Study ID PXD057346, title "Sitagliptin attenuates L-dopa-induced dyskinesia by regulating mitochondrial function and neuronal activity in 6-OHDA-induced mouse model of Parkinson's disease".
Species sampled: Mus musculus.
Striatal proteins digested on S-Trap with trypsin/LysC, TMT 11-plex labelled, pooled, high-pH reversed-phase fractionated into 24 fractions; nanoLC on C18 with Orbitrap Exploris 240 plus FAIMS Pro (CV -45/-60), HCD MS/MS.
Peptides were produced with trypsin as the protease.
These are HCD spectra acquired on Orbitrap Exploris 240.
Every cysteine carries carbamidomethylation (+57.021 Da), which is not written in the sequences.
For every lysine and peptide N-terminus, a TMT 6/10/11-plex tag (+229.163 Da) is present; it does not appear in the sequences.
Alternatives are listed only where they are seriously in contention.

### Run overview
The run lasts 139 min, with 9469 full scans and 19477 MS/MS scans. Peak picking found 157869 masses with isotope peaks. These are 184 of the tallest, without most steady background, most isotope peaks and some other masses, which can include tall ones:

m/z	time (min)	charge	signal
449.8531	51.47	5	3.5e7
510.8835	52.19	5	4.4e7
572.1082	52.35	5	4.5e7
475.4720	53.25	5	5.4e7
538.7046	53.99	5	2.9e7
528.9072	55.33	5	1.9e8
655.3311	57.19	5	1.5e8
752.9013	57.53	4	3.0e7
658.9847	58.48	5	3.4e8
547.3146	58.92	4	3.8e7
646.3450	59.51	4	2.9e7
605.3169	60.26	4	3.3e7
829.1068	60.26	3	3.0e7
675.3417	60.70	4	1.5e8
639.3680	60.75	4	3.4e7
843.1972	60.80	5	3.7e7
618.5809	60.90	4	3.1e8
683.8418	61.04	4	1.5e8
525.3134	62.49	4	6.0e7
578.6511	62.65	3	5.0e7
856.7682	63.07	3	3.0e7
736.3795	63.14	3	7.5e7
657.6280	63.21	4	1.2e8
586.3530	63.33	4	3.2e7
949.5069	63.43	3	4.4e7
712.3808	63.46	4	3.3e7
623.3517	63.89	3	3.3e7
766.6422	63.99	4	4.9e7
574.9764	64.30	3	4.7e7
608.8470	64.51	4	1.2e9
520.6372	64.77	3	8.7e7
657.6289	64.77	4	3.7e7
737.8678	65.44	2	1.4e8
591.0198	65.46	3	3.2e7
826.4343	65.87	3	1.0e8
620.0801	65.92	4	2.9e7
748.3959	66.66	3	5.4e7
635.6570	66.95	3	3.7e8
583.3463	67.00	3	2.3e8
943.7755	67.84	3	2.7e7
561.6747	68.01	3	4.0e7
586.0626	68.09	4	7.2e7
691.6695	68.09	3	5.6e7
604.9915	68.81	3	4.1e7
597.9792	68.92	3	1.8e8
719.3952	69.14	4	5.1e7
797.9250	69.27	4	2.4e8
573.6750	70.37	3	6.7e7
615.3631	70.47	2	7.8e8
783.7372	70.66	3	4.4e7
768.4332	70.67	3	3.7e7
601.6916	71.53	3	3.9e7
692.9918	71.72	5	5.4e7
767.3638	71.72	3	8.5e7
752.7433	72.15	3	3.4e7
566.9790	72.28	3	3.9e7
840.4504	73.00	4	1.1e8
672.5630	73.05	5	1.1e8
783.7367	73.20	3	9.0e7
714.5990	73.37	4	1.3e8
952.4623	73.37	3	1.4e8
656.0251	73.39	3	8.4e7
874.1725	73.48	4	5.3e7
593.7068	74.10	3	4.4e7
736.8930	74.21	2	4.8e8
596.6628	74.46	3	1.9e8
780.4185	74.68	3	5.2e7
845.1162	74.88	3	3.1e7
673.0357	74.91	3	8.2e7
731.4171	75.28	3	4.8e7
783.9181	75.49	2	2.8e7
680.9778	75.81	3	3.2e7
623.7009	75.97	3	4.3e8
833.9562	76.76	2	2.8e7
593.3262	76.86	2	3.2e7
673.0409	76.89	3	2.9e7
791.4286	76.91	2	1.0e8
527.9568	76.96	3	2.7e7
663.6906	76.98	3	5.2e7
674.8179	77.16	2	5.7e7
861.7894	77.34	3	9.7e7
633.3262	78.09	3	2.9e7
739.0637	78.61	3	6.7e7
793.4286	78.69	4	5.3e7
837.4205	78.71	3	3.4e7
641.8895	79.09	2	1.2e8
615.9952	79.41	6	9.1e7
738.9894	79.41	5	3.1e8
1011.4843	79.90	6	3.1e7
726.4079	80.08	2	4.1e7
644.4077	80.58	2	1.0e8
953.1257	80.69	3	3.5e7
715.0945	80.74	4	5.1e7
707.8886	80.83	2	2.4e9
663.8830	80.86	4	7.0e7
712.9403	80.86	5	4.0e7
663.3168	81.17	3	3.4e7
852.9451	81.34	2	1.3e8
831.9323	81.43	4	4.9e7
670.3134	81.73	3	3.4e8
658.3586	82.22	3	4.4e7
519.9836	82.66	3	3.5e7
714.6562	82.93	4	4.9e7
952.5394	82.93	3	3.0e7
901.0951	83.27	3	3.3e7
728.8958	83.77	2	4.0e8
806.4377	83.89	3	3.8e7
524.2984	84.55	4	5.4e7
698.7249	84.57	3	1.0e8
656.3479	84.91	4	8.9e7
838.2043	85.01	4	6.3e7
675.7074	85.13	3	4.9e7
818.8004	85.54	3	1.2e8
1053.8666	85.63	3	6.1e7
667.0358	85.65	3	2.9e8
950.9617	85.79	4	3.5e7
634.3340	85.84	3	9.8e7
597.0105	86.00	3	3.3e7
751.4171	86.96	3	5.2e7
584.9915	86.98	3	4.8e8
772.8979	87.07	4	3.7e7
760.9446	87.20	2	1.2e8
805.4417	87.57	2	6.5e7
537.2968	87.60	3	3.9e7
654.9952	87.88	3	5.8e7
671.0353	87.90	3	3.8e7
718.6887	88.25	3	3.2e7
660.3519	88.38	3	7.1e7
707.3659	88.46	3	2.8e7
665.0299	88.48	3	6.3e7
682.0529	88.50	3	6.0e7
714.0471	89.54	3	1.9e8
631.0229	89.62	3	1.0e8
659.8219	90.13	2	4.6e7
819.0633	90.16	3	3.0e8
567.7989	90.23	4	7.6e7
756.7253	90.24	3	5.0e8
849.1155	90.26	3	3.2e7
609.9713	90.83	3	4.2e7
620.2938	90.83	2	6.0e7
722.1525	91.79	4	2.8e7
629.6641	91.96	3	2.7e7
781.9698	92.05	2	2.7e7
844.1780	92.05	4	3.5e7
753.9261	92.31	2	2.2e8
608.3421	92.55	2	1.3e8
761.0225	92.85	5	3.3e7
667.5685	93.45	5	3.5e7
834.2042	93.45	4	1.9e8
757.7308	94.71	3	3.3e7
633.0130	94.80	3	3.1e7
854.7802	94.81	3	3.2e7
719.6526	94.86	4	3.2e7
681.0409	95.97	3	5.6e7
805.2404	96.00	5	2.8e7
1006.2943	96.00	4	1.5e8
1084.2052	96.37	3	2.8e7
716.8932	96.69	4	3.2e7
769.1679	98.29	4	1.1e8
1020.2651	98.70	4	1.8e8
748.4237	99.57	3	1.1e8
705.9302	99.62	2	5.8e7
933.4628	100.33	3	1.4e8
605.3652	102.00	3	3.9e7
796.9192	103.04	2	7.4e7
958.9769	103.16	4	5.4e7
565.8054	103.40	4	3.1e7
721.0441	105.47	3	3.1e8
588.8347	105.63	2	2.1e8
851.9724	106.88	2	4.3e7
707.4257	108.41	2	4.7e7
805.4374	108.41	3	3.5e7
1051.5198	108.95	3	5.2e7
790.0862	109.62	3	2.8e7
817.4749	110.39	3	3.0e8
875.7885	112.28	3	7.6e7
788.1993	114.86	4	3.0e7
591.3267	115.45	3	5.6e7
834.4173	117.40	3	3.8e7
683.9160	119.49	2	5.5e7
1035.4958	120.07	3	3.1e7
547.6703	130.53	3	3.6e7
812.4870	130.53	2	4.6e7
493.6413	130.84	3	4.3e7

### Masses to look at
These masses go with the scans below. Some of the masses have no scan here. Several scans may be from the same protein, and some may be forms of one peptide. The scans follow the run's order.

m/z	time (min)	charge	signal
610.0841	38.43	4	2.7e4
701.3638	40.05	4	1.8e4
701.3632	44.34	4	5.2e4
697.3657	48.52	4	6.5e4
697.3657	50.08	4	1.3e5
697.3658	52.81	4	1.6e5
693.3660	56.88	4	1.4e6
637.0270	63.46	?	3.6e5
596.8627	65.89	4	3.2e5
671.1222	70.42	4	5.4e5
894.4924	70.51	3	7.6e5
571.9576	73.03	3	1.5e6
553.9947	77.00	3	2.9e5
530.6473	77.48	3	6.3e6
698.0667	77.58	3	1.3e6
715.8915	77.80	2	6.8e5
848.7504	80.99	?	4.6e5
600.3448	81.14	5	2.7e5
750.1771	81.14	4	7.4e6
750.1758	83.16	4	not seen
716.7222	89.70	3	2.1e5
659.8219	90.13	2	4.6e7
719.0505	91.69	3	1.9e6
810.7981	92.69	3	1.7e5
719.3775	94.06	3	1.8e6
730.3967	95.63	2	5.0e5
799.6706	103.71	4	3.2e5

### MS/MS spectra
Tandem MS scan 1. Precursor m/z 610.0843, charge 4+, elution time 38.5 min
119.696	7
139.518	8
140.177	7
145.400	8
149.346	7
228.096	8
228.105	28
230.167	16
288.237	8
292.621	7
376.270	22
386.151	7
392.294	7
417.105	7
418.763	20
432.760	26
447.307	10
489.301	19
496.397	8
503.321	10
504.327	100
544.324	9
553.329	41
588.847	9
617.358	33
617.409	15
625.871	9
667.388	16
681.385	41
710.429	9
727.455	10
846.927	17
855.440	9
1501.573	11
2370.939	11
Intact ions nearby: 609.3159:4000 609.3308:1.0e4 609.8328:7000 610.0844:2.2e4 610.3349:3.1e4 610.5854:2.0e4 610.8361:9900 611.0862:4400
Candidate: REIVHIQAGQCGNQIGAK [0.50]; else REIVHLQAGQCGNQIGAK [0.50]
From: Tubulin beta-4A chain (Tubb4a, Q9D6F9) (or a close relative)
Fragment assignments under the best match: y1 +K = 376.270 | y2 +A = 447.307 | y3 +G = 504.327 | y4 +I = 617.409 | b4 = 727.455 | b5 2+ +H = 432.760 | b6 2+ +I = 489.301 | b7 2+ +Q = 553.329 | b8 2+ +A = 588.847 | b9 2+ +G = 617.358 | b10 2+ +Q = 681.385 | b13 2+ +CGN = 846.927 | b4-NH3 = 710.429 | b7-H2O 2+ = 544.324 | whole tag = 230.167

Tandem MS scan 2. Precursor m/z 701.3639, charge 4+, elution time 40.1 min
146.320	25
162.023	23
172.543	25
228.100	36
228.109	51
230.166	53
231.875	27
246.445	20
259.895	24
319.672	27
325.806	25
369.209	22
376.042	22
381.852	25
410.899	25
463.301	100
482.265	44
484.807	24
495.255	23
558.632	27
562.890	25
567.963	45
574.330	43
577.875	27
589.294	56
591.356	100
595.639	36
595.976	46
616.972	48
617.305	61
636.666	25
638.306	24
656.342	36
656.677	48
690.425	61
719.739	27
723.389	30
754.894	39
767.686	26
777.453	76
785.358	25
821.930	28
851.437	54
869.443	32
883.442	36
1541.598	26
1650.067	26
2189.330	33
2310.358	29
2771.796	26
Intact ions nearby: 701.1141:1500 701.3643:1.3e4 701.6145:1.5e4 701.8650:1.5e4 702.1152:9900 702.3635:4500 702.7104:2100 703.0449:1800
Candidate: GRM(+15.99)SMKEVDEQM(+15.99)LSVQSK [0.80]; else GRMSM(+15.99)KEVDEQM(+15.99)LSVQSK [0.05]; else something unlisted [0.15]
From: Tubulin beta-4A chain (Tubb4a, Q9D6F9)
Fragment assignments under the best match: y2 +SK = 463.301 | y3 +Q = 591.356 | y4 +V = 690.425 | y5 +S = 777.453 | b9 2+ = 754.894 | b11 2+ +EQ = 883.442 | b11 3+ = 589.294 | b12 3+ +M(+15.99) = 638.306 | y3-NH3 = 574.330 | whole tag = 230.166

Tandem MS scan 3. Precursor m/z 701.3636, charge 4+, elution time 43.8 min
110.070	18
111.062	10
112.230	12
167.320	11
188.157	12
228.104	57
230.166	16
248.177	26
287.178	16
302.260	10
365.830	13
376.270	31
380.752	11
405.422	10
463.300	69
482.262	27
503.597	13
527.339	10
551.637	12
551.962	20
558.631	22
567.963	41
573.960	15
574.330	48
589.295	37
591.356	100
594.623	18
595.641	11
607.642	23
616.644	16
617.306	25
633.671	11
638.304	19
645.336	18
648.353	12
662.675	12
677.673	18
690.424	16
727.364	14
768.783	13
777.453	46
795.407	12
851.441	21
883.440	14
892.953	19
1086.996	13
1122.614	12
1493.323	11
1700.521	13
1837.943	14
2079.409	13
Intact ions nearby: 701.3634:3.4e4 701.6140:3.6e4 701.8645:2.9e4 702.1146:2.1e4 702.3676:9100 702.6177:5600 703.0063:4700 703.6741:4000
Candidate: GRM(+15.99)SMKEVDEQM(+15.99)LSVQSK [0.80]; else GRMSM(+15.99)KEVDEQM(+15.99)LSVQSK [0.05]; else GRM(+15.99)SM(+15.99)KEVDEQMLSVQSK [0.05]
From: Tubulin beta-4A chain (Tubb4a, Q9D6F9)
Fragment assignments under the best match: y1 +K = 376.270 | y2 +S = 463.300 | y3 +Q = 591.356 | y4 +V = 690.424 | y5 +S = 777.453 | b9 3+ = 503.597 | b11 2+ +EQ = 883.440 | b11 3+ = 589.295 | b12 3+ +M(+15.99) = 638.304 | y3-NH3 = 574.330 | y3-H2O 2+ = 287.178 | whole tag = 230.166

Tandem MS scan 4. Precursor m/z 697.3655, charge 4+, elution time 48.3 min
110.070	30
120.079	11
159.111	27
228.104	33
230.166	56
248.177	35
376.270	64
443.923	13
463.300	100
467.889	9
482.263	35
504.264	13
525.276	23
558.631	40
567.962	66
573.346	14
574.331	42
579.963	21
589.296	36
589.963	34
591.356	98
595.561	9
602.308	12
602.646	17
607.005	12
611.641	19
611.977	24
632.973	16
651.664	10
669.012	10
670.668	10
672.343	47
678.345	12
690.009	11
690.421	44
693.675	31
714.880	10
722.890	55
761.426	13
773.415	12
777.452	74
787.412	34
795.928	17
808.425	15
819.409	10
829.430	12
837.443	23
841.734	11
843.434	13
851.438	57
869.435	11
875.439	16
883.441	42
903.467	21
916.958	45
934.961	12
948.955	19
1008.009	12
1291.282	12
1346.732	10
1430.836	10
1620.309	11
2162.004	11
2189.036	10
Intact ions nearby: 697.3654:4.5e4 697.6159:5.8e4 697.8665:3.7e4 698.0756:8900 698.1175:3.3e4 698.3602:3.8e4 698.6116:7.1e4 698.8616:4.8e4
Candidate: GRM(+15.99)SMKEVDEQMLSVQSK [0.85]; else something unlisted [0.15]
From: Tubulin beta-4A chain (Tubb4a, Q9D6F9)
Fragment assignments: y1 +K = 376.270 | y2 +S = 463.300 | y3 +Q = 591.356 | y4 +V = 690.421 | y5 +S = 777.452 | b10 2+ = 819.409 | b11 2+ +Q = 883.441 | b11 3+ = 589.296 | b12 2+ +M = 948.955 | b12 3+ = 632.973 | b13 3+ +L = 670.668 | y3-H2O = 573.346 | y3-NH3 = 574.331 | whole tag = 230.166

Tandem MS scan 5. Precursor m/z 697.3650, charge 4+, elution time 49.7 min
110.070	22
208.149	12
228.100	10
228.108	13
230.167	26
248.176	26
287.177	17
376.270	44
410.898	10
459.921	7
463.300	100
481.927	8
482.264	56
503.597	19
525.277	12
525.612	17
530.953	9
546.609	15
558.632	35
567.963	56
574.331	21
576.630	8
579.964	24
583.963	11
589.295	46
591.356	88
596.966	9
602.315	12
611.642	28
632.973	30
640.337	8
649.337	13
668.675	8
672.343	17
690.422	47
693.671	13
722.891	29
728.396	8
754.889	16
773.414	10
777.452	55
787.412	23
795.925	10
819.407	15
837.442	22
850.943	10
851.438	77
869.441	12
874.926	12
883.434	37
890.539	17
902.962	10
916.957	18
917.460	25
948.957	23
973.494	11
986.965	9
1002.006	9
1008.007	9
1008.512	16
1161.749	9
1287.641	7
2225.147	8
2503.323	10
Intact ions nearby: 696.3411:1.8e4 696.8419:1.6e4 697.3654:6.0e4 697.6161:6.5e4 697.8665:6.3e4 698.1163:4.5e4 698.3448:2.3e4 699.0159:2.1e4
Same precursor as scan 4. Shared peaks include that scan's b11 3+, b12 2+, b12 3+, y1, y2, y3, y4 and y5.
Candidate: GRM(+15.99)SMKEVDEQMLSVQSK [0.95]; else GRMSM(+15.99)KEVDEQMLSVQSK [0.05]
From: Tubulin beta-4A chain (Tubb4a, Q9D6F9)
Fragment assignments under the best match: y1 +K = 376.270 | y2 +S = 463.300 | y3 +Q = 591.356 | y4 +V = 690.422 | y5 +S = 777.452 | y6 +L = 890.539 | b9 2+ = 754.889 | b9 3+ = 503.597 | b10 2+ +E = 819.407 | b10 3+ = 546.609 | b11 2+ +Q = 883.434 | b11 3+ = 589.295 | b12 2+ +M = 948.957 | b12 3+ = 632.973 | y3-NH3 = 574.331 | y3-H2O 2+ = 287.177 | b11-NH3 2+ = 874.926 | whole tag = 230.167

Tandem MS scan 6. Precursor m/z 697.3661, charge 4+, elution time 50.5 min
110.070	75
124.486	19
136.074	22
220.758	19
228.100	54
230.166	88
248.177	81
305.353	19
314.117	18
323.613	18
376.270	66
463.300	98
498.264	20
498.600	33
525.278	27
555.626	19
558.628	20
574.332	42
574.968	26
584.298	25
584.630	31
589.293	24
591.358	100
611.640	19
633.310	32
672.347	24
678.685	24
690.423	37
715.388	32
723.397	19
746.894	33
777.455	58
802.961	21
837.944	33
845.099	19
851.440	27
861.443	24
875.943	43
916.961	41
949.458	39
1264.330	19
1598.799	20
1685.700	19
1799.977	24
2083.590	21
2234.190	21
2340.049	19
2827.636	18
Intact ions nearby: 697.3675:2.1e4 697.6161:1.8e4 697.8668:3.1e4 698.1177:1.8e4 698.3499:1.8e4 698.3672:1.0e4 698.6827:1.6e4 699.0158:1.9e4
Candidate: GRMSMKEVDEQM(+15.99)LSVQSK [0.45]; else GRM(+15.99)SMKEVDEQMLSVQSK [0.40]
From: Tubulin beta-4A chain (Tubb4a, Q9D6F9)
Fragment assignments under the best match: y1 +K = 376.270 | y2 +S = 463.300 | y3 +Q = 591.358 | y4 +V = 690.423 | y5 +S = 777.455 | b9 2+ = 746.894 | b9 3+ = 498.264 | whole tag = 230.166 | b9 3+ isotope = 498.600

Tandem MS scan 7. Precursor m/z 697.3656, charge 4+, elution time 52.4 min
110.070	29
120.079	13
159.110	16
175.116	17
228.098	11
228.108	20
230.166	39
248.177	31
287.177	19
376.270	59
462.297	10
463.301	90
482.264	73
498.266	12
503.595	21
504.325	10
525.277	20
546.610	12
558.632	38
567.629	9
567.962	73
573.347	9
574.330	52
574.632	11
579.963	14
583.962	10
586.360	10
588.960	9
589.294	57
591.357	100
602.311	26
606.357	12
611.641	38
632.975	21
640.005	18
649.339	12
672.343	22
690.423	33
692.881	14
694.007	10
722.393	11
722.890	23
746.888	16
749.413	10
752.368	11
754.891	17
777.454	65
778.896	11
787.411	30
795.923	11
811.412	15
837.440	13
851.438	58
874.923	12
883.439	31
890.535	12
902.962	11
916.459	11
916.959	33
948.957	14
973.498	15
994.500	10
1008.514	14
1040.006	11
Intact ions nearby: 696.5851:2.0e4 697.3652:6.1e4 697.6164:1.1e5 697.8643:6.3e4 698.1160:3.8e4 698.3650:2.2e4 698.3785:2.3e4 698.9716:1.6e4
Same precursor as scan 4, but 4 min later. Recurring here: that scan's b11 3+, b12 2+, b12 3+, y1, y2, y3, y4 and y5.
Candidate: GRM(+15.99)SMKEVDEQMLSVQSK [0.90]; else GRMSM(+15.99)KEVDEQMLSVQSK [0.05]
From: Tubulin beta-4A chain (Tubb4a, Q9D6F9)
Fragment assignments under the best match: y1 +K = 376.270 | y2 +S = 463.301 | y3 +Q = 591.357 | y4 +V = 690.423 | y5 +S = 777.454 | y6 +L = 890.535 | y11 2+ = 746.888 | y12 2+ +E = 811.412 | b9 2+ = 754.891 | b9 3+ = 503.595 | b10 3+ +E = 546.610 | b11 2+ +Q = 883.439 | b11 3+ = 589.294 | b12 2+ +M = 948.957 | b12 3+ = 632.975 | y3-H2O = 573.347 | y3-NH3 = 574.330 | y3-H2O 2+ = 287.177 | b11-NH3 2+ = 874.923 | b14-H2O 2+ = 1040.006 | whole tag = 230.166

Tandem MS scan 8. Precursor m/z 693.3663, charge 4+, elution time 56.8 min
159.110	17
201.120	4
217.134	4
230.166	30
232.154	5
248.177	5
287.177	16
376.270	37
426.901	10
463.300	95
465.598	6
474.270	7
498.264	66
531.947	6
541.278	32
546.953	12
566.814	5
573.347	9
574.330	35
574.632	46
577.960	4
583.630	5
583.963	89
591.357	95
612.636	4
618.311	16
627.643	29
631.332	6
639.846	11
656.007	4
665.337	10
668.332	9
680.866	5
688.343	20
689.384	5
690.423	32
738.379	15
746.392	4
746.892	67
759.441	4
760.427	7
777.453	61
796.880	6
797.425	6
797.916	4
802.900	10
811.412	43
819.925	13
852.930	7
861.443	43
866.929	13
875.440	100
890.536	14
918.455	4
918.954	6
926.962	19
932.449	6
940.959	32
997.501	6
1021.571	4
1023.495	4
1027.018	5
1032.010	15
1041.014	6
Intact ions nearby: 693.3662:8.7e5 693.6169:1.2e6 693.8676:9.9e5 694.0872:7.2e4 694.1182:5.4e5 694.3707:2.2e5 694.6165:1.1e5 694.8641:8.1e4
Compared with scan 5, the neutral mass is about 15.99 Da lighter. Recurring here: scan 5's y1, y2, y3, y4, y5 and y6. Moved by the same mass, divided by the ion's charge: that scan's b9 2+ to 746.892, b9 3+ to 498.264, b10 2+ to 811.412, b10 3+ to 541.278, b11 2+ to 875.440.
Candidate: GRMSMKEVDEQMLSVQSK [0.99]
From: Tubulin beta-4A chain (Tubb4a, Q9D6F9)
Fragment assignments: y1 +K = 376.270 | y2 +S = 463.300 | y2 2+ = 232.154 | y3 +Q = 591.357 | y4 +V = 690.423 | y5 +S = 777.453 | y6 +L = 890.536 | y7 +M = 1021.571 | b3 +GRM = 574.330 | b7 2+ = 639.846 | b7 3+ = 426.901 | b8 2+ +V = 689.384 | b9 2+ +D = 746.892 | b9 3+ = 498.264 | b10 2+ +E = 811.412 | b10 3+ = 541.278 | b11 2+ +Q = 875.440 | b11 3+ = 583.963 | b12 2+ +M = 940.959 | b12 3+ = 627.643 | b13 2+ +L = 997.501 | b13 3+ = 665.337 | b14 2+ +S = 1041.014 | y3-H2O = 573.347 | y3-H2O 2+ = 287.177 | y5-H2O = 759.441 | y5-NH3 = 760.427 | y10-H2O 2+ = 688.343 | b6-NH3 2+ = 566.814 | b7-NH3 2+ = 631.332 | b8-NH3 2+ = 680.866 | b9-NH3 2+ = 738.379 | b10-NH3 2+ = 802.900 | b11-NH3 2+ = 866.929 | b12-NH3 2+ = 932.449 | b14-H2O 2+ = 1032.010 | LS internal = 201.120 | whole tag = 230.166

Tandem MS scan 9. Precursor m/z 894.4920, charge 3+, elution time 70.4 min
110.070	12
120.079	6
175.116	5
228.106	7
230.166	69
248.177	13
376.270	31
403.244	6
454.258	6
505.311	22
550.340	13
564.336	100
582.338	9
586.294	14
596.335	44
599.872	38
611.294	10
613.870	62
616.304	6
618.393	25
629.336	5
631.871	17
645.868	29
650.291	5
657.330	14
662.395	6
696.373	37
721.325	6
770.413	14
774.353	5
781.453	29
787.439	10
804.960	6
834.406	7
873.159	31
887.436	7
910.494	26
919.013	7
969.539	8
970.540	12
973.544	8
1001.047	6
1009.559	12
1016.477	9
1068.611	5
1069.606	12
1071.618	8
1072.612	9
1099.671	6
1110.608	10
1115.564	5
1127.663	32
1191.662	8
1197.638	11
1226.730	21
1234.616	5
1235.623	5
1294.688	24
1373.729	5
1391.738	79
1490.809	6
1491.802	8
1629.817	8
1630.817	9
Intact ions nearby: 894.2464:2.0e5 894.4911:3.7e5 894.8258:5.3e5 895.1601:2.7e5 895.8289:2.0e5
Candidate: GM(+15.99)SEALKVPPSTVEYLEK [0.99]
From: Mth938 domain-containing protein (Aamdc, Q8R0P4)
Fragment assignments: y1 +K = 376.270 | y2 +E = 505.311 | y3 +L = 618.393 | y4 +Y = 781.453 | y5 +E = 910.494 | y6 +V = 1009.559 | y7 +T = 1110.608 | y8 +S = 1197.638 | y9 +P = 1294.688 | y10 +P = 1391.738 | y10 2+ = 696.373 | y11 +V = 1490.809 | b4 = 650.291 | b5 +A = 721.325 | b6 +L = 834.406 | b7 +K = 1191.662 | b7 2+ = 596.335 | b8 2+ +V = 645.868 | y10-H2O = 1373.729 | b4-CH4SO = 586.294 | b5-CH4SO = 657.330 | b6-CH4SO = 770.413 | b7-CH4SO = 1127.663 | b8-CH4SO = 1226.730 | prec-CH4SO 3+ = 873.159 | PPSTVE internal = 611.294 | whole tag = 230.166 | y11 isotope = 1491.802

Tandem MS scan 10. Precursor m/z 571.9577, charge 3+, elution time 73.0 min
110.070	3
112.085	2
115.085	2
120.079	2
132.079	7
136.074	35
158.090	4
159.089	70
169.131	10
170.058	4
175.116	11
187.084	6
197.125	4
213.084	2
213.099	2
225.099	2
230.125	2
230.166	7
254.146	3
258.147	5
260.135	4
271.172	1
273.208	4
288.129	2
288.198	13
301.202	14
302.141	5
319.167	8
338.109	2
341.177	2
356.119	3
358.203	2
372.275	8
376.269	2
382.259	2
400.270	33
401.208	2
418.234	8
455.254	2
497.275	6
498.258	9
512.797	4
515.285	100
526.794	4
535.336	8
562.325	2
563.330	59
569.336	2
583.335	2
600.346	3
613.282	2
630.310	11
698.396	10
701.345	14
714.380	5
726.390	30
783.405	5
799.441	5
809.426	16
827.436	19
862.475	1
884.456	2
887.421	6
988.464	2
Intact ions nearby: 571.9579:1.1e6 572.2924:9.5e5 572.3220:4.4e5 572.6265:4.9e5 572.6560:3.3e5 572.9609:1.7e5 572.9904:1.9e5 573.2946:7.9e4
Candidate: AVYYTWADPVGSR [0.99]
From: Intermembrane lipid transfer protein VPS13A (Vps13a, Q5H8C4)
Fragment assignments: y1 +R = 175.116 | y3 +GS = 319.167 | y4 +V = 418.234 | y5 +P = 515.285 | y5 2+ = 258.147 | y6 +D = 630.310 | y7 +A = 701.345 | y8 +W = 887.421 | y9 +T = 988.464 | b1 +A = 301.202 | b2 +V = 400.270 | b3 +Y = 563.330 | b4 +Y = 726.390 | b5 +T = 827.436 | y1-NH3 = 158.090 | y3-NH3 = 302.141 | y4-NH3 = 401.208 | y5-H2O = 497.275 | y5-NH3 = 498.258 | y6-NH3 = 613.282 | b2-H2O = 382.259 | b5-H2O = 809.426 | a1 = 273.208 | a2 = 372.275 | a3 = 535.336 | a4 = 698.396 | a5 = 799.441 | PV-CO internal = 169.131 | PV internal = 197.125 | DP internal = 213.084 | PVG internal = 254.146 | TW-CO internal = 260.135 | TW internal = 288.129 | PVGS internal = 341.177 | Imm-R-NH3 = 112.085 | Imm-Y = 136.074 | Imm-W = 159.089 | whole tag = 230.166

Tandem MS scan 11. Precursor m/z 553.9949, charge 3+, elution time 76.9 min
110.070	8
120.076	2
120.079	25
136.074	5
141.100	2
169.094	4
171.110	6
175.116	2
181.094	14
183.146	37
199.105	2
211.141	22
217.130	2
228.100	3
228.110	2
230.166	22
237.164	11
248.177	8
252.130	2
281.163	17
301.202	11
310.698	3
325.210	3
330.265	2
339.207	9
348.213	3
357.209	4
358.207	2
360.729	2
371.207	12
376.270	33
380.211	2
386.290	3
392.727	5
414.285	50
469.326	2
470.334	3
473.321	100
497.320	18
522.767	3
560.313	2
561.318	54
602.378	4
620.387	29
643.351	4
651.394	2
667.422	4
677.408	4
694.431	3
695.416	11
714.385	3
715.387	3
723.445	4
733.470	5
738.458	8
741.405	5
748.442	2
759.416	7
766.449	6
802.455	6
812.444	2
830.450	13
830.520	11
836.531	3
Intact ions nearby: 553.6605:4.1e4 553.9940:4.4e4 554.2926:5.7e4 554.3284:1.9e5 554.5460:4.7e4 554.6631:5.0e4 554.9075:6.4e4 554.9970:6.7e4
Candidate: ALM(+15.99)PTAPIFPK [0.99]
From: Ankyrin repeat domain-containing protein 34B (Ankrd34b, Q3UUF8)
Fragment assignments: y1 +K = 376.270 | y2 +P = 473.321 | y2 2+ = 237.164 | y3 +F = 620.387 | y3 2+ = 310.698 | y4 +I = 733.470 | y5 +P = 830.520 | b1 +A = 301.202 | b2 +L = 414.285 | b3 +M(+15.99) = 561.318 | b5 +PT = 759.416 | b6 +A = 830.450 | y3-H2O = 602.378 | b3-CH4SO = 497.320 | b5-CH4SO = 695.416 | b5-H2O = 741.405 | b6-CH4SO = 766.449 | b6-H2O = 812.444 | a2 = 386.290 | a6 = 802.455 | AP-CO internal = 141.100 | AP internal = 169.094 | PT-CO internal = 171.110 | PT-H2O internal = 181.094 | PI-CO internal = 183.146 | PT internal = 199.105 | PI internal = 211.141 | PIF internal = 358.207 | Imm-F = 120.079 | whole tag = 230.166

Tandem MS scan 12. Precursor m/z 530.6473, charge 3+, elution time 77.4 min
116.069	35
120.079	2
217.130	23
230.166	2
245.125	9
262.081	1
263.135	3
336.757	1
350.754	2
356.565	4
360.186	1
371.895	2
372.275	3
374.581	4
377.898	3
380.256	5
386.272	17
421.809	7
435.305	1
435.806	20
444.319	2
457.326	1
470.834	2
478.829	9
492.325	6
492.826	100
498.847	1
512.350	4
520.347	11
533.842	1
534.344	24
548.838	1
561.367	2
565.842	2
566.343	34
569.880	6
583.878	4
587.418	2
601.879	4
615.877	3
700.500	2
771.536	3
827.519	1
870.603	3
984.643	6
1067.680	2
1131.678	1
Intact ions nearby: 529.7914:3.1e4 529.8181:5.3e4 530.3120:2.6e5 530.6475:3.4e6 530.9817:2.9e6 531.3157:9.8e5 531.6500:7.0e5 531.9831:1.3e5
Candidate: KLAVNM(+15.99)VPFP [0.99]
From: Tubulin beta-4A chain (Tubb4a, Q9D6F9) (or a close relative)
Fragment assignments: y1 +P = 116.069 | y2 +F = 263.135 | y3 +P = 360.186 | b1 +K = 587.418 | b2 +L = 700.500 | b2 2+ = 350.754 | b3 +A = 771.536 | b3 2+ = 386.272 | b4 +V = 870.603 | b4 2+ = 435.806 | b5 +N = 984.643 | b5 2+ = 492.826 | b6 +M(+15.99) = 1131.678 | b6 2+ = 566.343 | b7 2+ +V = 615.877 | y2-H2O = 245.125 | b6-CH4SO = 1067.680 | NM(+15.99) internal = 262.081 | Imm-F = 120.079 | whole tag = 230.166

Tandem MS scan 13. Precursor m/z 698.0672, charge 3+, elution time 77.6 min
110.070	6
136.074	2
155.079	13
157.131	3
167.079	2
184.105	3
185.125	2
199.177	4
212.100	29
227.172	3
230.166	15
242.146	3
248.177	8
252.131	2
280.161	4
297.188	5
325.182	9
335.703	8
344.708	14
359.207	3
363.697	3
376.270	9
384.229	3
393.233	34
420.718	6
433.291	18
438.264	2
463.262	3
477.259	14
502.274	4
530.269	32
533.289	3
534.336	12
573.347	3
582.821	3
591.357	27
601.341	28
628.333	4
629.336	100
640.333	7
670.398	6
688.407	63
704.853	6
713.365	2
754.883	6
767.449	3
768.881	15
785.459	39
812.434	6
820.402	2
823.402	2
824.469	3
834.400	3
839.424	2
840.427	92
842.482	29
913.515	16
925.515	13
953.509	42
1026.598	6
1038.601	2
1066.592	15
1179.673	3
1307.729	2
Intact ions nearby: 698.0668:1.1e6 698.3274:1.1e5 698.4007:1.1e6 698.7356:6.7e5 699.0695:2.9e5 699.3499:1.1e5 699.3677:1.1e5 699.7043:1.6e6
Candidate: EGNVPNIIIAGPPGTGK [0.99]
From: Replication factor C subunit 2 (Rfc2, Q9WUK4)
Fragment assignments: y1 +K = 376.270 | y2 +G = 433.291 | y3 +T = 534.336 | y4 +G = 591.357 | y5 +P = 688.407 | y5 2+ = 344.708 | y6 +P = 785.459 | y6 2+ = 393.233 | y7 +G = 842.482 | y8 +A = 913.515 | y9 +I = 1026.598 | b1 +E = 359.207 | b3 +GN = 530.269 | b4 +V = 629.336 | b6 +PN = 840.427 | b7 +I = 953.509 | b8 +I = 1066.592 | b9 +I = 1179.673 | b11 +AG = 1307.729 | y4-H2O = 573.347 | y5-H2O = 670.398 | y5-H2O 2+ = 335.703 | y6-H2O = 767.449 | y6-H2O 2+ = 384.229 | y7-H2O = 824.469 | b6-NH3 = 823.402 | a3 = 502.274 | a4 = 601.341 | a6 = 812.434 | a7 = 925.515 | a8 = 1038.601 | GP internal = 155.079 | IA-CO internal = 157.131 | PN-CO internal = 184.105 | IA internal = 185.125 | II-CO internal = 199.177 | PN internal = 212.100 | II internal = 227.172 | IAG internal = 242.146 | GPP internal = 252.131 | PNI internal = 325.182 | PNII internal = 438.264 | whole tag = 230.166

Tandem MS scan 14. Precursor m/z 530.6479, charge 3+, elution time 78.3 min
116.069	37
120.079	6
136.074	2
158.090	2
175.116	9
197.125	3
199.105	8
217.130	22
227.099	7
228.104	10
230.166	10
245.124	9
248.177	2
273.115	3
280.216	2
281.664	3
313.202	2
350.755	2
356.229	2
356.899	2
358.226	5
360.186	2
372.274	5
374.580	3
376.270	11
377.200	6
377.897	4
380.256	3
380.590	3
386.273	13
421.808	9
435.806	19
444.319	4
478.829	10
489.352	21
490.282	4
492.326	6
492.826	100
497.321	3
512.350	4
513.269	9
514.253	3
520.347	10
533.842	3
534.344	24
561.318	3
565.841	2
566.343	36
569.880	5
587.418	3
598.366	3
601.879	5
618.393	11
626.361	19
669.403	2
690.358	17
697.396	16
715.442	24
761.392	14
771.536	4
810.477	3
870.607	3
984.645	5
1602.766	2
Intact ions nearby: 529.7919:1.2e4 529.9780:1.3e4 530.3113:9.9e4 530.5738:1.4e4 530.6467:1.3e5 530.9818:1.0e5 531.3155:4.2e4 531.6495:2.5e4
Same precursor as scan 12. Shared peaks include that scan's b3 2+, b4, b4 2+, b5, b5 2+, b6 2+, y1 and y3.
Candidate: KLAVNM(+15.99)VPFP [0.99]
From: Tubulin beta-4A chain (Tubb4a, Q9D6F9) (or a close relative)
Fragment assignments: y1 +P = 116.069 | y3 +PF = 360.186 | b1 +K = 587.418 | b2 2+ +L = 350.755 | b3 +A = 771.536 | b3 2+ = 386.273 | b4 +V = 870.607 | b4 2+ = 435.806 | b5 +N = 984.645 | b5 2+ = 492.826 | b6 2+ +M(+15.99) = 566.343 | y2-H2O = 245.124 | Imm-F = 120.079 | whole tag = 230.166

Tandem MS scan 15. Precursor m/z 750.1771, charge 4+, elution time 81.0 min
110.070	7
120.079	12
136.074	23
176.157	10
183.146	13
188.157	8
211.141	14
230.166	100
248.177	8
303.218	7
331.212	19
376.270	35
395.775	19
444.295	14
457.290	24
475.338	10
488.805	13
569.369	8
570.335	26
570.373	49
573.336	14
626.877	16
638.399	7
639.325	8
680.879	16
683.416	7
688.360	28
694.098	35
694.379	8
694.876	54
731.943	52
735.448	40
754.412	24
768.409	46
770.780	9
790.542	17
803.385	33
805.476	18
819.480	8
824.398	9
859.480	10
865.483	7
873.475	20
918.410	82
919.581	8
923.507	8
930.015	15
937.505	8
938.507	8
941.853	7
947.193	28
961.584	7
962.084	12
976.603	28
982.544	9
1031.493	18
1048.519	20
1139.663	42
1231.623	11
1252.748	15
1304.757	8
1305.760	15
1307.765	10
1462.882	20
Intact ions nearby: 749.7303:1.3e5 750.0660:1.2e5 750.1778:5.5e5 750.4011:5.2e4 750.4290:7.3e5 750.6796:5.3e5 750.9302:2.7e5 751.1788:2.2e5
Candidate: TIEDDDLKFPLIYGEGKK [0.99]
From: Protein phosphatase 1H (Ppm1h, Q3UYC0)
Fragment assignments: y1 +K = 376.270 | y3 +GK = 790.542 | y3 2+ = 395.775 | y4 +E = 919.581 | y5 +G = 976.603 | y5 2+ = 488.805 | y6 +Y = 1139.663 | y6 2+ = 570.335 | y7 +I = 1252.748 | y7 2+ = 626.877 | y8 2+ +L = 683.416 | y9 +P = 1462.882 | y9 2+ = 731.943 | y10 2+ +F = 805.476 | y12 3+ +LK = 694.098 | y14 3+ +DD = 770.780 | b1 +T = 331.212 | b2 +I = 444.295 | b3 +E = 573.336 | b4 +D = 688.360 | b5 +D = 803.385 | b6 +D = 918.410 | b7 +L = 1031.493 | b8 2+ +K = 694.876 | b9 2+ +F = 768.409 | b11 2+ +PL = 873.475 | b12 2+ +I = 930.015 | a1 = 303.218 | PL-CO internal = 183.146 | PL internal = 211.141 | Imm-F = 120.079 | Imm-Y = 136.074 | whole tag = 230.166
Likely interfering peptide: NLIPM(+15.99)DPNGLSDPYVK [z=3] - b2 = 457.290 | y2 = 475.338 | b3 = 570.373 | y3 = 638.399 | y4 = 735.448 | y6 = 937.505

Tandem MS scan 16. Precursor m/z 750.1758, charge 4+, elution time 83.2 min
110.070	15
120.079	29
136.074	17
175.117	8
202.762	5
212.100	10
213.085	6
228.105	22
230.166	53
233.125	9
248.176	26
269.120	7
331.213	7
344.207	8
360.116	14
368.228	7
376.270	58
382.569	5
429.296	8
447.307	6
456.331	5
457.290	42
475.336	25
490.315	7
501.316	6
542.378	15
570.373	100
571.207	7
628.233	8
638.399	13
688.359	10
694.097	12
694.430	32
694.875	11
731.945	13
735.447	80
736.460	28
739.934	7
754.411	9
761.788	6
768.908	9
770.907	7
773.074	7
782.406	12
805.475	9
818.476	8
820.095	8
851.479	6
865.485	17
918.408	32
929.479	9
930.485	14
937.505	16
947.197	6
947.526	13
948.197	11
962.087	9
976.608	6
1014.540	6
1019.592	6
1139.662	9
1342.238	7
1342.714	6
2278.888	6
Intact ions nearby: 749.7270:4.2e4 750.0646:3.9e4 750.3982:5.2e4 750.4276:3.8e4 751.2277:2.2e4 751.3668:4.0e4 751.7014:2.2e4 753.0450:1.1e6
Same precursor as scan 15, but 2 min later. The peaks in common include scan 15's b6, b8 2+, y1, y5, y6, y9 2+, y10 2+ and y12 3+.
Candidate: TIEDDDLKFPLIYGEGKK [0.90]
From: Protein phosphatase 1H (Ppm1h, Q3UYC0)
Fragment assignments: y1 +K = 376.270 | y5 = 976.608 | y6 +Y = 1139.662 | y9 2+ +PLI = 731.945 | y10 2+ +F = 805.475 | y12 3+ +LK = 694.097 | b1 +T = 331.213 | b4 +IED = 688.359 | b6 +DD = 918.408 | b8 2+ +LK = 694.875 | Imm-F = 120.079 | Imm-Y = 136.074 | whole tag = 230.166
Likely interfering peptide: NLIPM(+15.99)DPNGLSDPYVK [z=3] - b2 = 457.290 | y2 = 475.336 | b3 = 570.373 | y3 = 638.399 | y4 = 735.447 | b6 = 929.479 | y6 = 937.505

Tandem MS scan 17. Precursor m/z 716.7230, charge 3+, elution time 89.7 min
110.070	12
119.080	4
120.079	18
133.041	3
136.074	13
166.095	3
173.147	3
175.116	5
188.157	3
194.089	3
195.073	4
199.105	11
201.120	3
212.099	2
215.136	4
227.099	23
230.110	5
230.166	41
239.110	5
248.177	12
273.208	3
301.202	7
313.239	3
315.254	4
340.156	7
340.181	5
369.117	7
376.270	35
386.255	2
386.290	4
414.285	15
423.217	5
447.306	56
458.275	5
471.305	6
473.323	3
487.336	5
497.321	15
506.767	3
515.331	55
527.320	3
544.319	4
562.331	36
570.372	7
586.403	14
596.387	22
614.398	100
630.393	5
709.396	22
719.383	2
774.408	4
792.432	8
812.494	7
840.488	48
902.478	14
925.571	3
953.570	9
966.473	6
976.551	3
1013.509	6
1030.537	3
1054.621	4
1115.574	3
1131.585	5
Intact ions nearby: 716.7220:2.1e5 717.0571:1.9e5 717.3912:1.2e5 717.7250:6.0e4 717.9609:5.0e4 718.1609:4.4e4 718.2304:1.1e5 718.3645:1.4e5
Candidate: none found

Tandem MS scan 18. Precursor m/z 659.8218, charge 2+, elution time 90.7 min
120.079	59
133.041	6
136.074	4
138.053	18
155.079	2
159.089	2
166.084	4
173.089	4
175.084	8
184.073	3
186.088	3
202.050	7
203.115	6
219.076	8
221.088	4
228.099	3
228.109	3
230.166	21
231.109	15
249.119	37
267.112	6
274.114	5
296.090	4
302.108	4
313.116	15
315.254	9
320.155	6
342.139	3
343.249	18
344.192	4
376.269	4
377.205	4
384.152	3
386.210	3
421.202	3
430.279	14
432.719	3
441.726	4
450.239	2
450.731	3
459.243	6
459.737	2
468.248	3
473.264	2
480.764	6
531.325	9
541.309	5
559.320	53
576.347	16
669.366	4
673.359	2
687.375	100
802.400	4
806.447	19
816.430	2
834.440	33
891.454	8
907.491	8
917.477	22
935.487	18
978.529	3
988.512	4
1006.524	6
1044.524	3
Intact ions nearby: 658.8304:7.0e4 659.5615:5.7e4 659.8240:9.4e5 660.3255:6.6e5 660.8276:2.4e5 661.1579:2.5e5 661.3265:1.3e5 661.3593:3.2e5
Candidate: ISEQFTAM(+15.99)F [0.99]
From: Tubulin beta-4A chain (Tubb4a, Q9D6F9) (or a close relative)
Fragment assignments: y1 +F = 166.084 | y2 +M(+15.99) = 313.116 | y3 +A = 384.152 | b1 +I = 343.249 | b2 +S = 430.279 | b3 +E = 559.320 | b4 +Q = 687.375 | b5 +F = 834.440 | b6 +T = 935.487 | b7 +A = 1006.524 | y2-CH4SO = 249.119 | y3-CH4SO = 320.155 | y4-CH4SO = 421.202 | b3-H2O = 541.309 | b4-H2O = 669.366 | b5-H2O = 816.430 | b6-H2O = 917.477 | b7-H2O = 988.512 | a1 = 315.254 | a3 = 531.325 | a5 = 806.447 | a6 = 907.491 | a7 = 978.529 | TA-H2O internal = 155.079 | TA internal = 173.089 | AM(+15.99) internal = 219.076 | Imm-F = 120.079 | whole tag = 230.166

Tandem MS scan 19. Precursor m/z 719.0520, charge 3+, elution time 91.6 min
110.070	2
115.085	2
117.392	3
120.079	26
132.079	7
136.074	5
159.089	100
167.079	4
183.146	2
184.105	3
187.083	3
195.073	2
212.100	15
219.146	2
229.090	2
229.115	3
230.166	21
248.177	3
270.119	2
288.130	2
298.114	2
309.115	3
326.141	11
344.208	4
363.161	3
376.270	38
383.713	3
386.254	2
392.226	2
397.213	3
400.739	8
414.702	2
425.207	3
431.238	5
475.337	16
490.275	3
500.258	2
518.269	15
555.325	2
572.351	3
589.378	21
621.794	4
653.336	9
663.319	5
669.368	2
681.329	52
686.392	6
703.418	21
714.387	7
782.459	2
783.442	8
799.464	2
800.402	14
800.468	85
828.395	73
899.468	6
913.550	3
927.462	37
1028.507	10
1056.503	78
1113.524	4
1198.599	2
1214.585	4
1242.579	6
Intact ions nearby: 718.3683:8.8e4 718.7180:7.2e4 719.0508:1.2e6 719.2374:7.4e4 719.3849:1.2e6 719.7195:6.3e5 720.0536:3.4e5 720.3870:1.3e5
Candidate: NSSYFVEWIPNNVK [0.99]
From: Tubulin beta-4A chain (Tubb4a, Q9D6F9) (or a close relative)
Fragment assignments: y1 +K = 376.270 | y2 +V = 475.337 | y3 +N = 589.378 | y4 +N = 703.418 | y5 +P = 800.468 | y5 2+ = 400.739 | y6 +I = 913.550 | b1 +N = 344.208 | b2 +S = 431.238 | b3 +S = 518.269 | b4 +Y = 681.329 | b5 +F = 828.395 | b6 +V = 927.462 | b7 +E = 1056.503 | b8 +W = 1242.579 | y3-NH3 = 572.351 | y4-NH3 = 686.392 | y5-NH3 = 783.442 | y5-NH3 2+ = 392.226 | b3-H2O = 500.258 | b4-H2O = 663.319 | a3 = 490.275 | a4 = 653.336 | a5 = 800.402 | a6 = 899.468 | a7 = 1028.507 | a8 = 1214.585 | PN-CO internal = 184.105 | PN internal = 212.100 | NN internal = 229.090 | VE internal = 229.115 | PNN internal = 326.141 | PNNV internal = 425.207 | Imm-F = 120.079 | Imm-Y = 136.074 | Imm-W = 159.089 | whole tag = 230.166

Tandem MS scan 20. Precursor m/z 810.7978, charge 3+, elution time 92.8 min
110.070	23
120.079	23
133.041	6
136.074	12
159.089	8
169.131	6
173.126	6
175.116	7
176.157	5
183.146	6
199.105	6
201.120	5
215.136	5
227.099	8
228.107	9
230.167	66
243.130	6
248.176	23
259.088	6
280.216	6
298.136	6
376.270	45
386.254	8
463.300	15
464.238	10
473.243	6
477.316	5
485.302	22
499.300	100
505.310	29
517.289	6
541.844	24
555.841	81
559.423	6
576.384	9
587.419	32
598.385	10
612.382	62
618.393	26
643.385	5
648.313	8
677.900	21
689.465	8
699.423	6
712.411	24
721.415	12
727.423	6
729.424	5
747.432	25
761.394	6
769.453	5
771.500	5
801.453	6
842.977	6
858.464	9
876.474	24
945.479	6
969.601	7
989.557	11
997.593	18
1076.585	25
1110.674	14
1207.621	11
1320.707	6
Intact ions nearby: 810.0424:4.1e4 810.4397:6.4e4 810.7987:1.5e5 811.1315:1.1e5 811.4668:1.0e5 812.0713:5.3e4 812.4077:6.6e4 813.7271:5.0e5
Candidate: KPSPEILMSLEELEK [0.99]
From: Intermembrane lipid transfer protein VPS13A (Vps13a, Q5H8C4)
Fragment assignments: y1 +K = 376.270 | y2 +E = 505.310 | y3 +L = 618.393 | y4 +E = 747.432 | y5 +E = 876.474 | y6 +L = 989.557 | y7 +S = 1076.585 | y8 +M = 1207.621 | y9 +L = 1320.707 | b1 +K = 587.419 | b3 +PS = 771.500 | b3 2+ = 386.254 | b5 +PE = 997.593 | b5 2+ = 499.300 | b6 +I = 1110.674 | b6 2+ = 555.841 | b7 2+ +L = 612.382 | b8 2+ +M = 677.900 | b9 2+ +S = 721.415 | y4-H2O = 729.424 | y5-H2O = 858.464 | b9-H2O 2+ = 712.411 | a1 = 559.423 | a5 = 969.601 | SL-CO internal = 173.126 | PE-CO internal = 199.105 | SL internal = 201.120 | EI-CO internal = 215.136 | PE internal = 227.099 | EI internal = 243.130 | EE internal = 259.088 | whole tag = 230.167

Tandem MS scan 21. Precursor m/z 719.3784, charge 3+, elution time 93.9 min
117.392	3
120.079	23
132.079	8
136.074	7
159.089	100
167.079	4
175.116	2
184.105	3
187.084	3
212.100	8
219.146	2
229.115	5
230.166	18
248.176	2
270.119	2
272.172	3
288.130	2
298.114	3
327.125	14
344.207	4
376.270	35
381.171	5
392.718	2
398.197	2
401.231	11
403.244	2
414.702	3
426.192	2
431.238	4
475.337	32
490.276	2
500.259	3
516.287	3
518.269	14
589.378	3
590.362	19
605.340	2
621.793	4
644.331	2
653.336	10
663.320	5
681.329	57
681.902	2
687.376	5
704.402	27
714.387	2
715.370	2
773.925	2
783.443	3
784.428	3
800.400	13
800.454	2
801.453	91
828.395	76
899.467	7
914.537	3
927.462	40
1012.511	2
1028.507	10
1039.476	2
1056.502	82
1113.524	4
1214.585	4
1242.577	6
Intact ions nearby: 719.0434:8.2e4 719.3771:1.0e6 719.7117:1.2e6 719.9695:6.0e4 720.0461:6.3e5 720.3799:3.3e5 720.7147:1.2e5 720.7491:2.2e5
Against scan 19, the neutral mass is about 0.98 Da heavier. Shared peaks include that scan's b3, b4, b5, b6, b7, b8, y1 and y2. Shifted by that mass, divided by the ion's charge: that scan's y3 to 590.362, y4 to 704.402, y5 to 801.453, y5 2+ to 401.231, y6 to 914.537.
Candidate: NSSYFVEWIPNN(+0.98)VK [0.90]; else NSSYFVEWIPN(+0.98)NVK [0.10]
From: Tubulin beta-4A chain (Tubb4a, Q9D6F9) (or a close relative)
Fragment assignments under the best match: y1 +K = 376.270 | y2 +V = 475.337 | y3 +N(+0.98) = 590.362 | y4 +N = 704.402 | y5 +P = 801.453 | y5 2+ = 401.231 | y6 +I = 914.537 | b1 +N = 344.207 | b2 +S = 431.238 | b3 +S = 518.269 | b4 +Y = 681.329 | b5 +F = 828.395 | b6 +V = 927.462 | b7 +E = 1056.502 | b8 +W = 1242.577 | y4-NH3 = 687.376 | y5-NH3 = 784.428 | y5-NH3 2+ = 392.718 | b3-H2O = 500.259 | b4-H2O = 663.320 | b7-NH3 = 1039.476 | a2 = 403.244 | a3 = 490.276 | a4 = 653.336 | a5 = 800.400 | a6 = 899.467 | a7 = 1028.507 | a8 = 1214.585 | PN-CO internal = 184.105 | PN internal = 212.100 | VE internal = 229.115 | PNN(+0.98) internal = 327.125 | PNN(+0.98)V internal = 426.192 | Imm-F = 120.079 | Imm-Y = 136.074 | Imm-W = 159.089 | whole tag = 230.166

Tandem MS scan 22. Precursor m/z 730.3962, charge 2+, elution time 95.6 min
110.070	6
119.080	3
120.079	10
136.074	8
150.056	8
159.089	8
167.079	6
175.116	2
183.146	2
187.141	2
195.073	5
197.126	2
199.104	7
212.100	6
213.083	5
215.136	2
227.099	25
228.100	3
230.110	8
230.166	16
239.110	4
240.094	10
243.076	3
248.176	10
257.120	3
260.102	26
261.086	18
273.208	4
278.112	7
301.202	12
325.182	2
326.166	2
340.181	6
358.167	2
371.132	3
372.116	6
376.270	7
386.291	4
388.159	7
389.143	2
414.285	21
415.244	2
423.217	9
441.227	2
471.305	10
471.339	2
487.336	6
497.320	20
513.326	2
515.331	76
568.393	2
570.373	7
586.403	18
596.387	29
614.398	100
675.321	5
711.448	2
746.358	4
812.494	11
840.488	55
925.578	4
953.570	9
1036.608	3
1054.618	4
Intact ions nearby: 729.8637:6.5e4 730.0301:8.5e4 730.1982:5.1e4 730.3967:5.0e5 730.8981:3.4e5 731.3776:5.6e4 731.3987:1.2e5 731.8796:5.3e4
Candidate: ALTVPELTQQM [0.99]
From: Tubulin beta-4A chain (Tubb4a, Q9D6F9) (or a close relative)
Fragment assignments: y1 +M = 150.056 | y2 +Q = 278.112 | b1 +A = 301.202 | b2 +L = 414.285 | b3 +T = 515.331 | b4 +V = 614.398 | b5 +P = 711.448 | b6 +E = 840.488 | b7 +L = 953.570 | b8 +T = 1054.618 | y2-H2O = 260.102 | y2-NH3 = 261.086 | y3-H2O = 388.159 | y3-NH3 = 389.143 | b3-H2O = 497.320 | b4-H2O = 596.387 | b8-H2O = 1036.608 | a1 = 273.208 | a2 = 386.291 | a3 = 487.336 | a4 = 586.403 | a6 = 812.494 | a7 = 925.578 | LT-CO internal = 187.141 | VP internal = 197.126 | PE-CO internal = 199.104 | TQ-H2O internal = 212.100 | LT internal = 215.136 | PE internal = 227.099 | TQ internal = 230.110 | QQ internal = 257.120 | VPE internal = 326.166 | PEL internal = 340.181 | TQQ internal = 358.167 | PELT internal = 441.227 | whole tag = 230.166 | PE internal isotope = 228.100

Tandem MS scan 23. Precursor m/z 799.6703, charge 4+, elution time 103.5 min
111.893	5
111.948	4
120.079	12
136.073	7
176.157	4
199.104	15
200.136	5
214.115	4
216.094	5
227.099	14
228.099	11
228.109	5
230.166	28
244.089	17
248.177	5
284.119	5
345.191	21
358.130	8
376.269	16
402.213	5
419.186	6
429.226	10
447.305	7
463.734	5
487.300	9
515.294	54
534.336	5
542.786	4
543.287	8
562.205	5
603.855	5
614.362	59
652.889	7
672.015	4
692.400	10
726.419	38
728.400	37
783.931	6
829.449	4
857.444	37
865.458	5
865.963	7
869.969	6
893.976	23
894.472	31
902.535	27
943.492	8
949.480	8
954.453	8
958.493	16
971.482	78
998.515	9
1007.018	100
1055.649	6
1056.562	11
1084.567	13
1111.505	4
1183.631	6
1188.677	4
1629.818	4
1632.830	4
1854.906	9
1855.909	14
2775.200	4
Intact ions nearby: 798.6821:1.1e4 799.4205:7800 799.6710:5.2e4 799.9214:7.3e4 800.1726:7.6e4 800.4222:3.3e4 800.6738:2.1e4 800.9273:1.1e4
Candidate: N(+0.98)GIVNENIVPEGYDFVFRPISASAK [0.99]
From: Intermembrane lipid transfer protein VPS13A (Vps13a, Q5H8C4)
Fragment assignments: y1 +K = 376.269 | y2 +A = 447.305 | y3 +S = 534.336 | y5 +SA = 692.400 | y7 +PI = 902.535 | y10 2+ +VFR = 652.889 | y11 2+ +F = 726.419 | y12 2+ +D = 783.931 | y13 2+ +Y = 865.458 | y14 2+ +G = 893.976 | y15 2+ +E = 958.493 | y16 2+ +P = 1007.018 | y17 2+ +V = 1056.562 | b1 +N(+0.98) = 345.191 | b2 +G = 402.213 | b3 +I = 515.294 | b4 +V = 614.362 | b5 +N = 728.400 | b6 +E = 857.444 | b7 +N = 971.482 | b8 +I = 1084.567 | b9 +V = 1183.631 | b13 = 1629.818 | y9-NH3 = 1188.677 | y15-H2O 2+ = 949.480 | y16-NH3 2+ = 998.515 | b7-NH3 = 954.453 | a3 = 487.300 | a6 = 829.449 | a7 = 943.492 | PE-CO internal = 199.104 | VN internal = 214.115 | NE-CO internal = 216.094 | PE internal = 227.099 | NE internal = 244.089 | PEG internal = 284.119 | NEN internal = 358.130 | PEGYD internal = 562.205 | Imm-F = 120.079 | Imm-Y = 136.073 | whole tag = 230.166 | y13 2+ isotope = 865.963 | y14 2+ isotope = 894.472

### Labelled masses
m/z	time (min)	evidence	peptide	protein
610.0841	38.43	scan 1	REIVHIQAGQCGNQIGAK (I or L uncertain)	Tubb4a (or a close relative)
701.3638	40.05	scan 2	GRM(+15.99)SMKEVDEQM(+15.99)LSVQSK (site uncertain)	Tubb4a
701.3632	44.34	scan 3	GRM(+15.99)SMKEVDEQM(+15.99)LSVQSK (site uncertain)	Tubb4a
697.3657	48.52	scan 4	GRM(+15.99)SMKEVDEQMLSVQSK	Tubb4a
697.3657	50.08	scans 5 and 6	GRM(+15.99)SMKEVDEQMLSVQSK (site uncertain)	Tubb4a
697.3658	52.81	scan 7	GRM(+15.99)SMKEVDEQMLSVQSK (site uncertain)	Tubb4a
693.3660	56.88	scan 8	GRMSMKEVDEQMLSVQSK	Tubb4a
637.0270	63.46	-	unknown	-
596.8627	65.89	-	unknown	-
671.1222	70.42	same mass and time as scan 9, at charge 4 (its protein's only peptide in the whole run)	GM(+15.99)SEALKVPPSTVEYLEK	Aamdc (rests on one peptide)
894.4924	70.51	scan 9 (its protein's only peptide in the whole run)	GM(+15.99)SEALKVPPSTVEYLEK	Aamdc (rests on one peptide)
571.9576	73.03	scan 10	AVYYTWADPVGSR	Vps13a
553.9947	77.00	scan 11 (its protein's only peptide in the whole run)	ALM(+15.99)PTAPIFPK	Ankrd34b (rests on one peptide)
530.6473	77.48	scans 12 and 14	KLAVNM(+15.99)VPFP	Tubb4a (or a close relative)
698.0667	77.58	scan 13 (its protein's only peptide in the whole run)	EGNVPNIIIAGPPGTGK	Rfc2 (rests on one peptide)
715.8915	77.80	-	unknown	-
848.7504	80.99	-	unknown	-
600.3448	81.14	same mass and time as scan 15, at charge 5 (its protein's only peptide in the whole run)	TIEDDDLKFPLIYGEGKK	Ppm1h (rests on one peptide)
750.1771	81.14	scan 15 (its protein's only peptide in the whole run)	TIEDDDLKFPLIYGEGKK	Ppm1h (rests on one peptide)
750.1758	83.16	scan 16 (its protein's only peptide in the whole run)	TIEDDDLKFPLIYGEGKK	Ppm1h (rests on one peptide)
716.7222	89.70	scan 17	unknown	-
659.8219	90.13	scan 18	ISEQFTAM(+15.99)F	Tubb4a (or a close relative)
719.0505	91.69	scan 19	NSSYFVEWIPNNVK	Tubb4a (or a close relative)
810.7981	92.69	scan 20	KPSPEILMSLEELEK	Vps13a
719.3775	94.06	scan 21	NSSYFVEWIPNN(+0.98)VK (site uncertain)	Tubb4a (or a close relative)
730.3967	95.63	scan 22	ALTVPELTQQM	Tubb4a (or a close relative)
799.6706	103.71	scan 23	N(+0.98)GIVNENIVPEGYDFVFRPISASAK	Vps13a

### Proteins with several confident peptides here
- Scans 1, 2, 3, 4, 5, 6, 7, 8, 12, 14, 18, 19, 21 and 22: 6 peptides of Tubulin beta-4A chain (Tubb4a, Q9D6F9). These scans cover residues 2-19, 252-261, 283-293, 319-350 and 381-389 of its 444 residues. 5 of the peptides could also come from a close relative.
- Scans 10, 20 and 23: 3 peptides of Intermembrane lipid transfer protein VPS13A (Vps13a, Q5H8C4). These scans cover residues 237-261, 377-391 and 2437-2449 of its 3166 residues.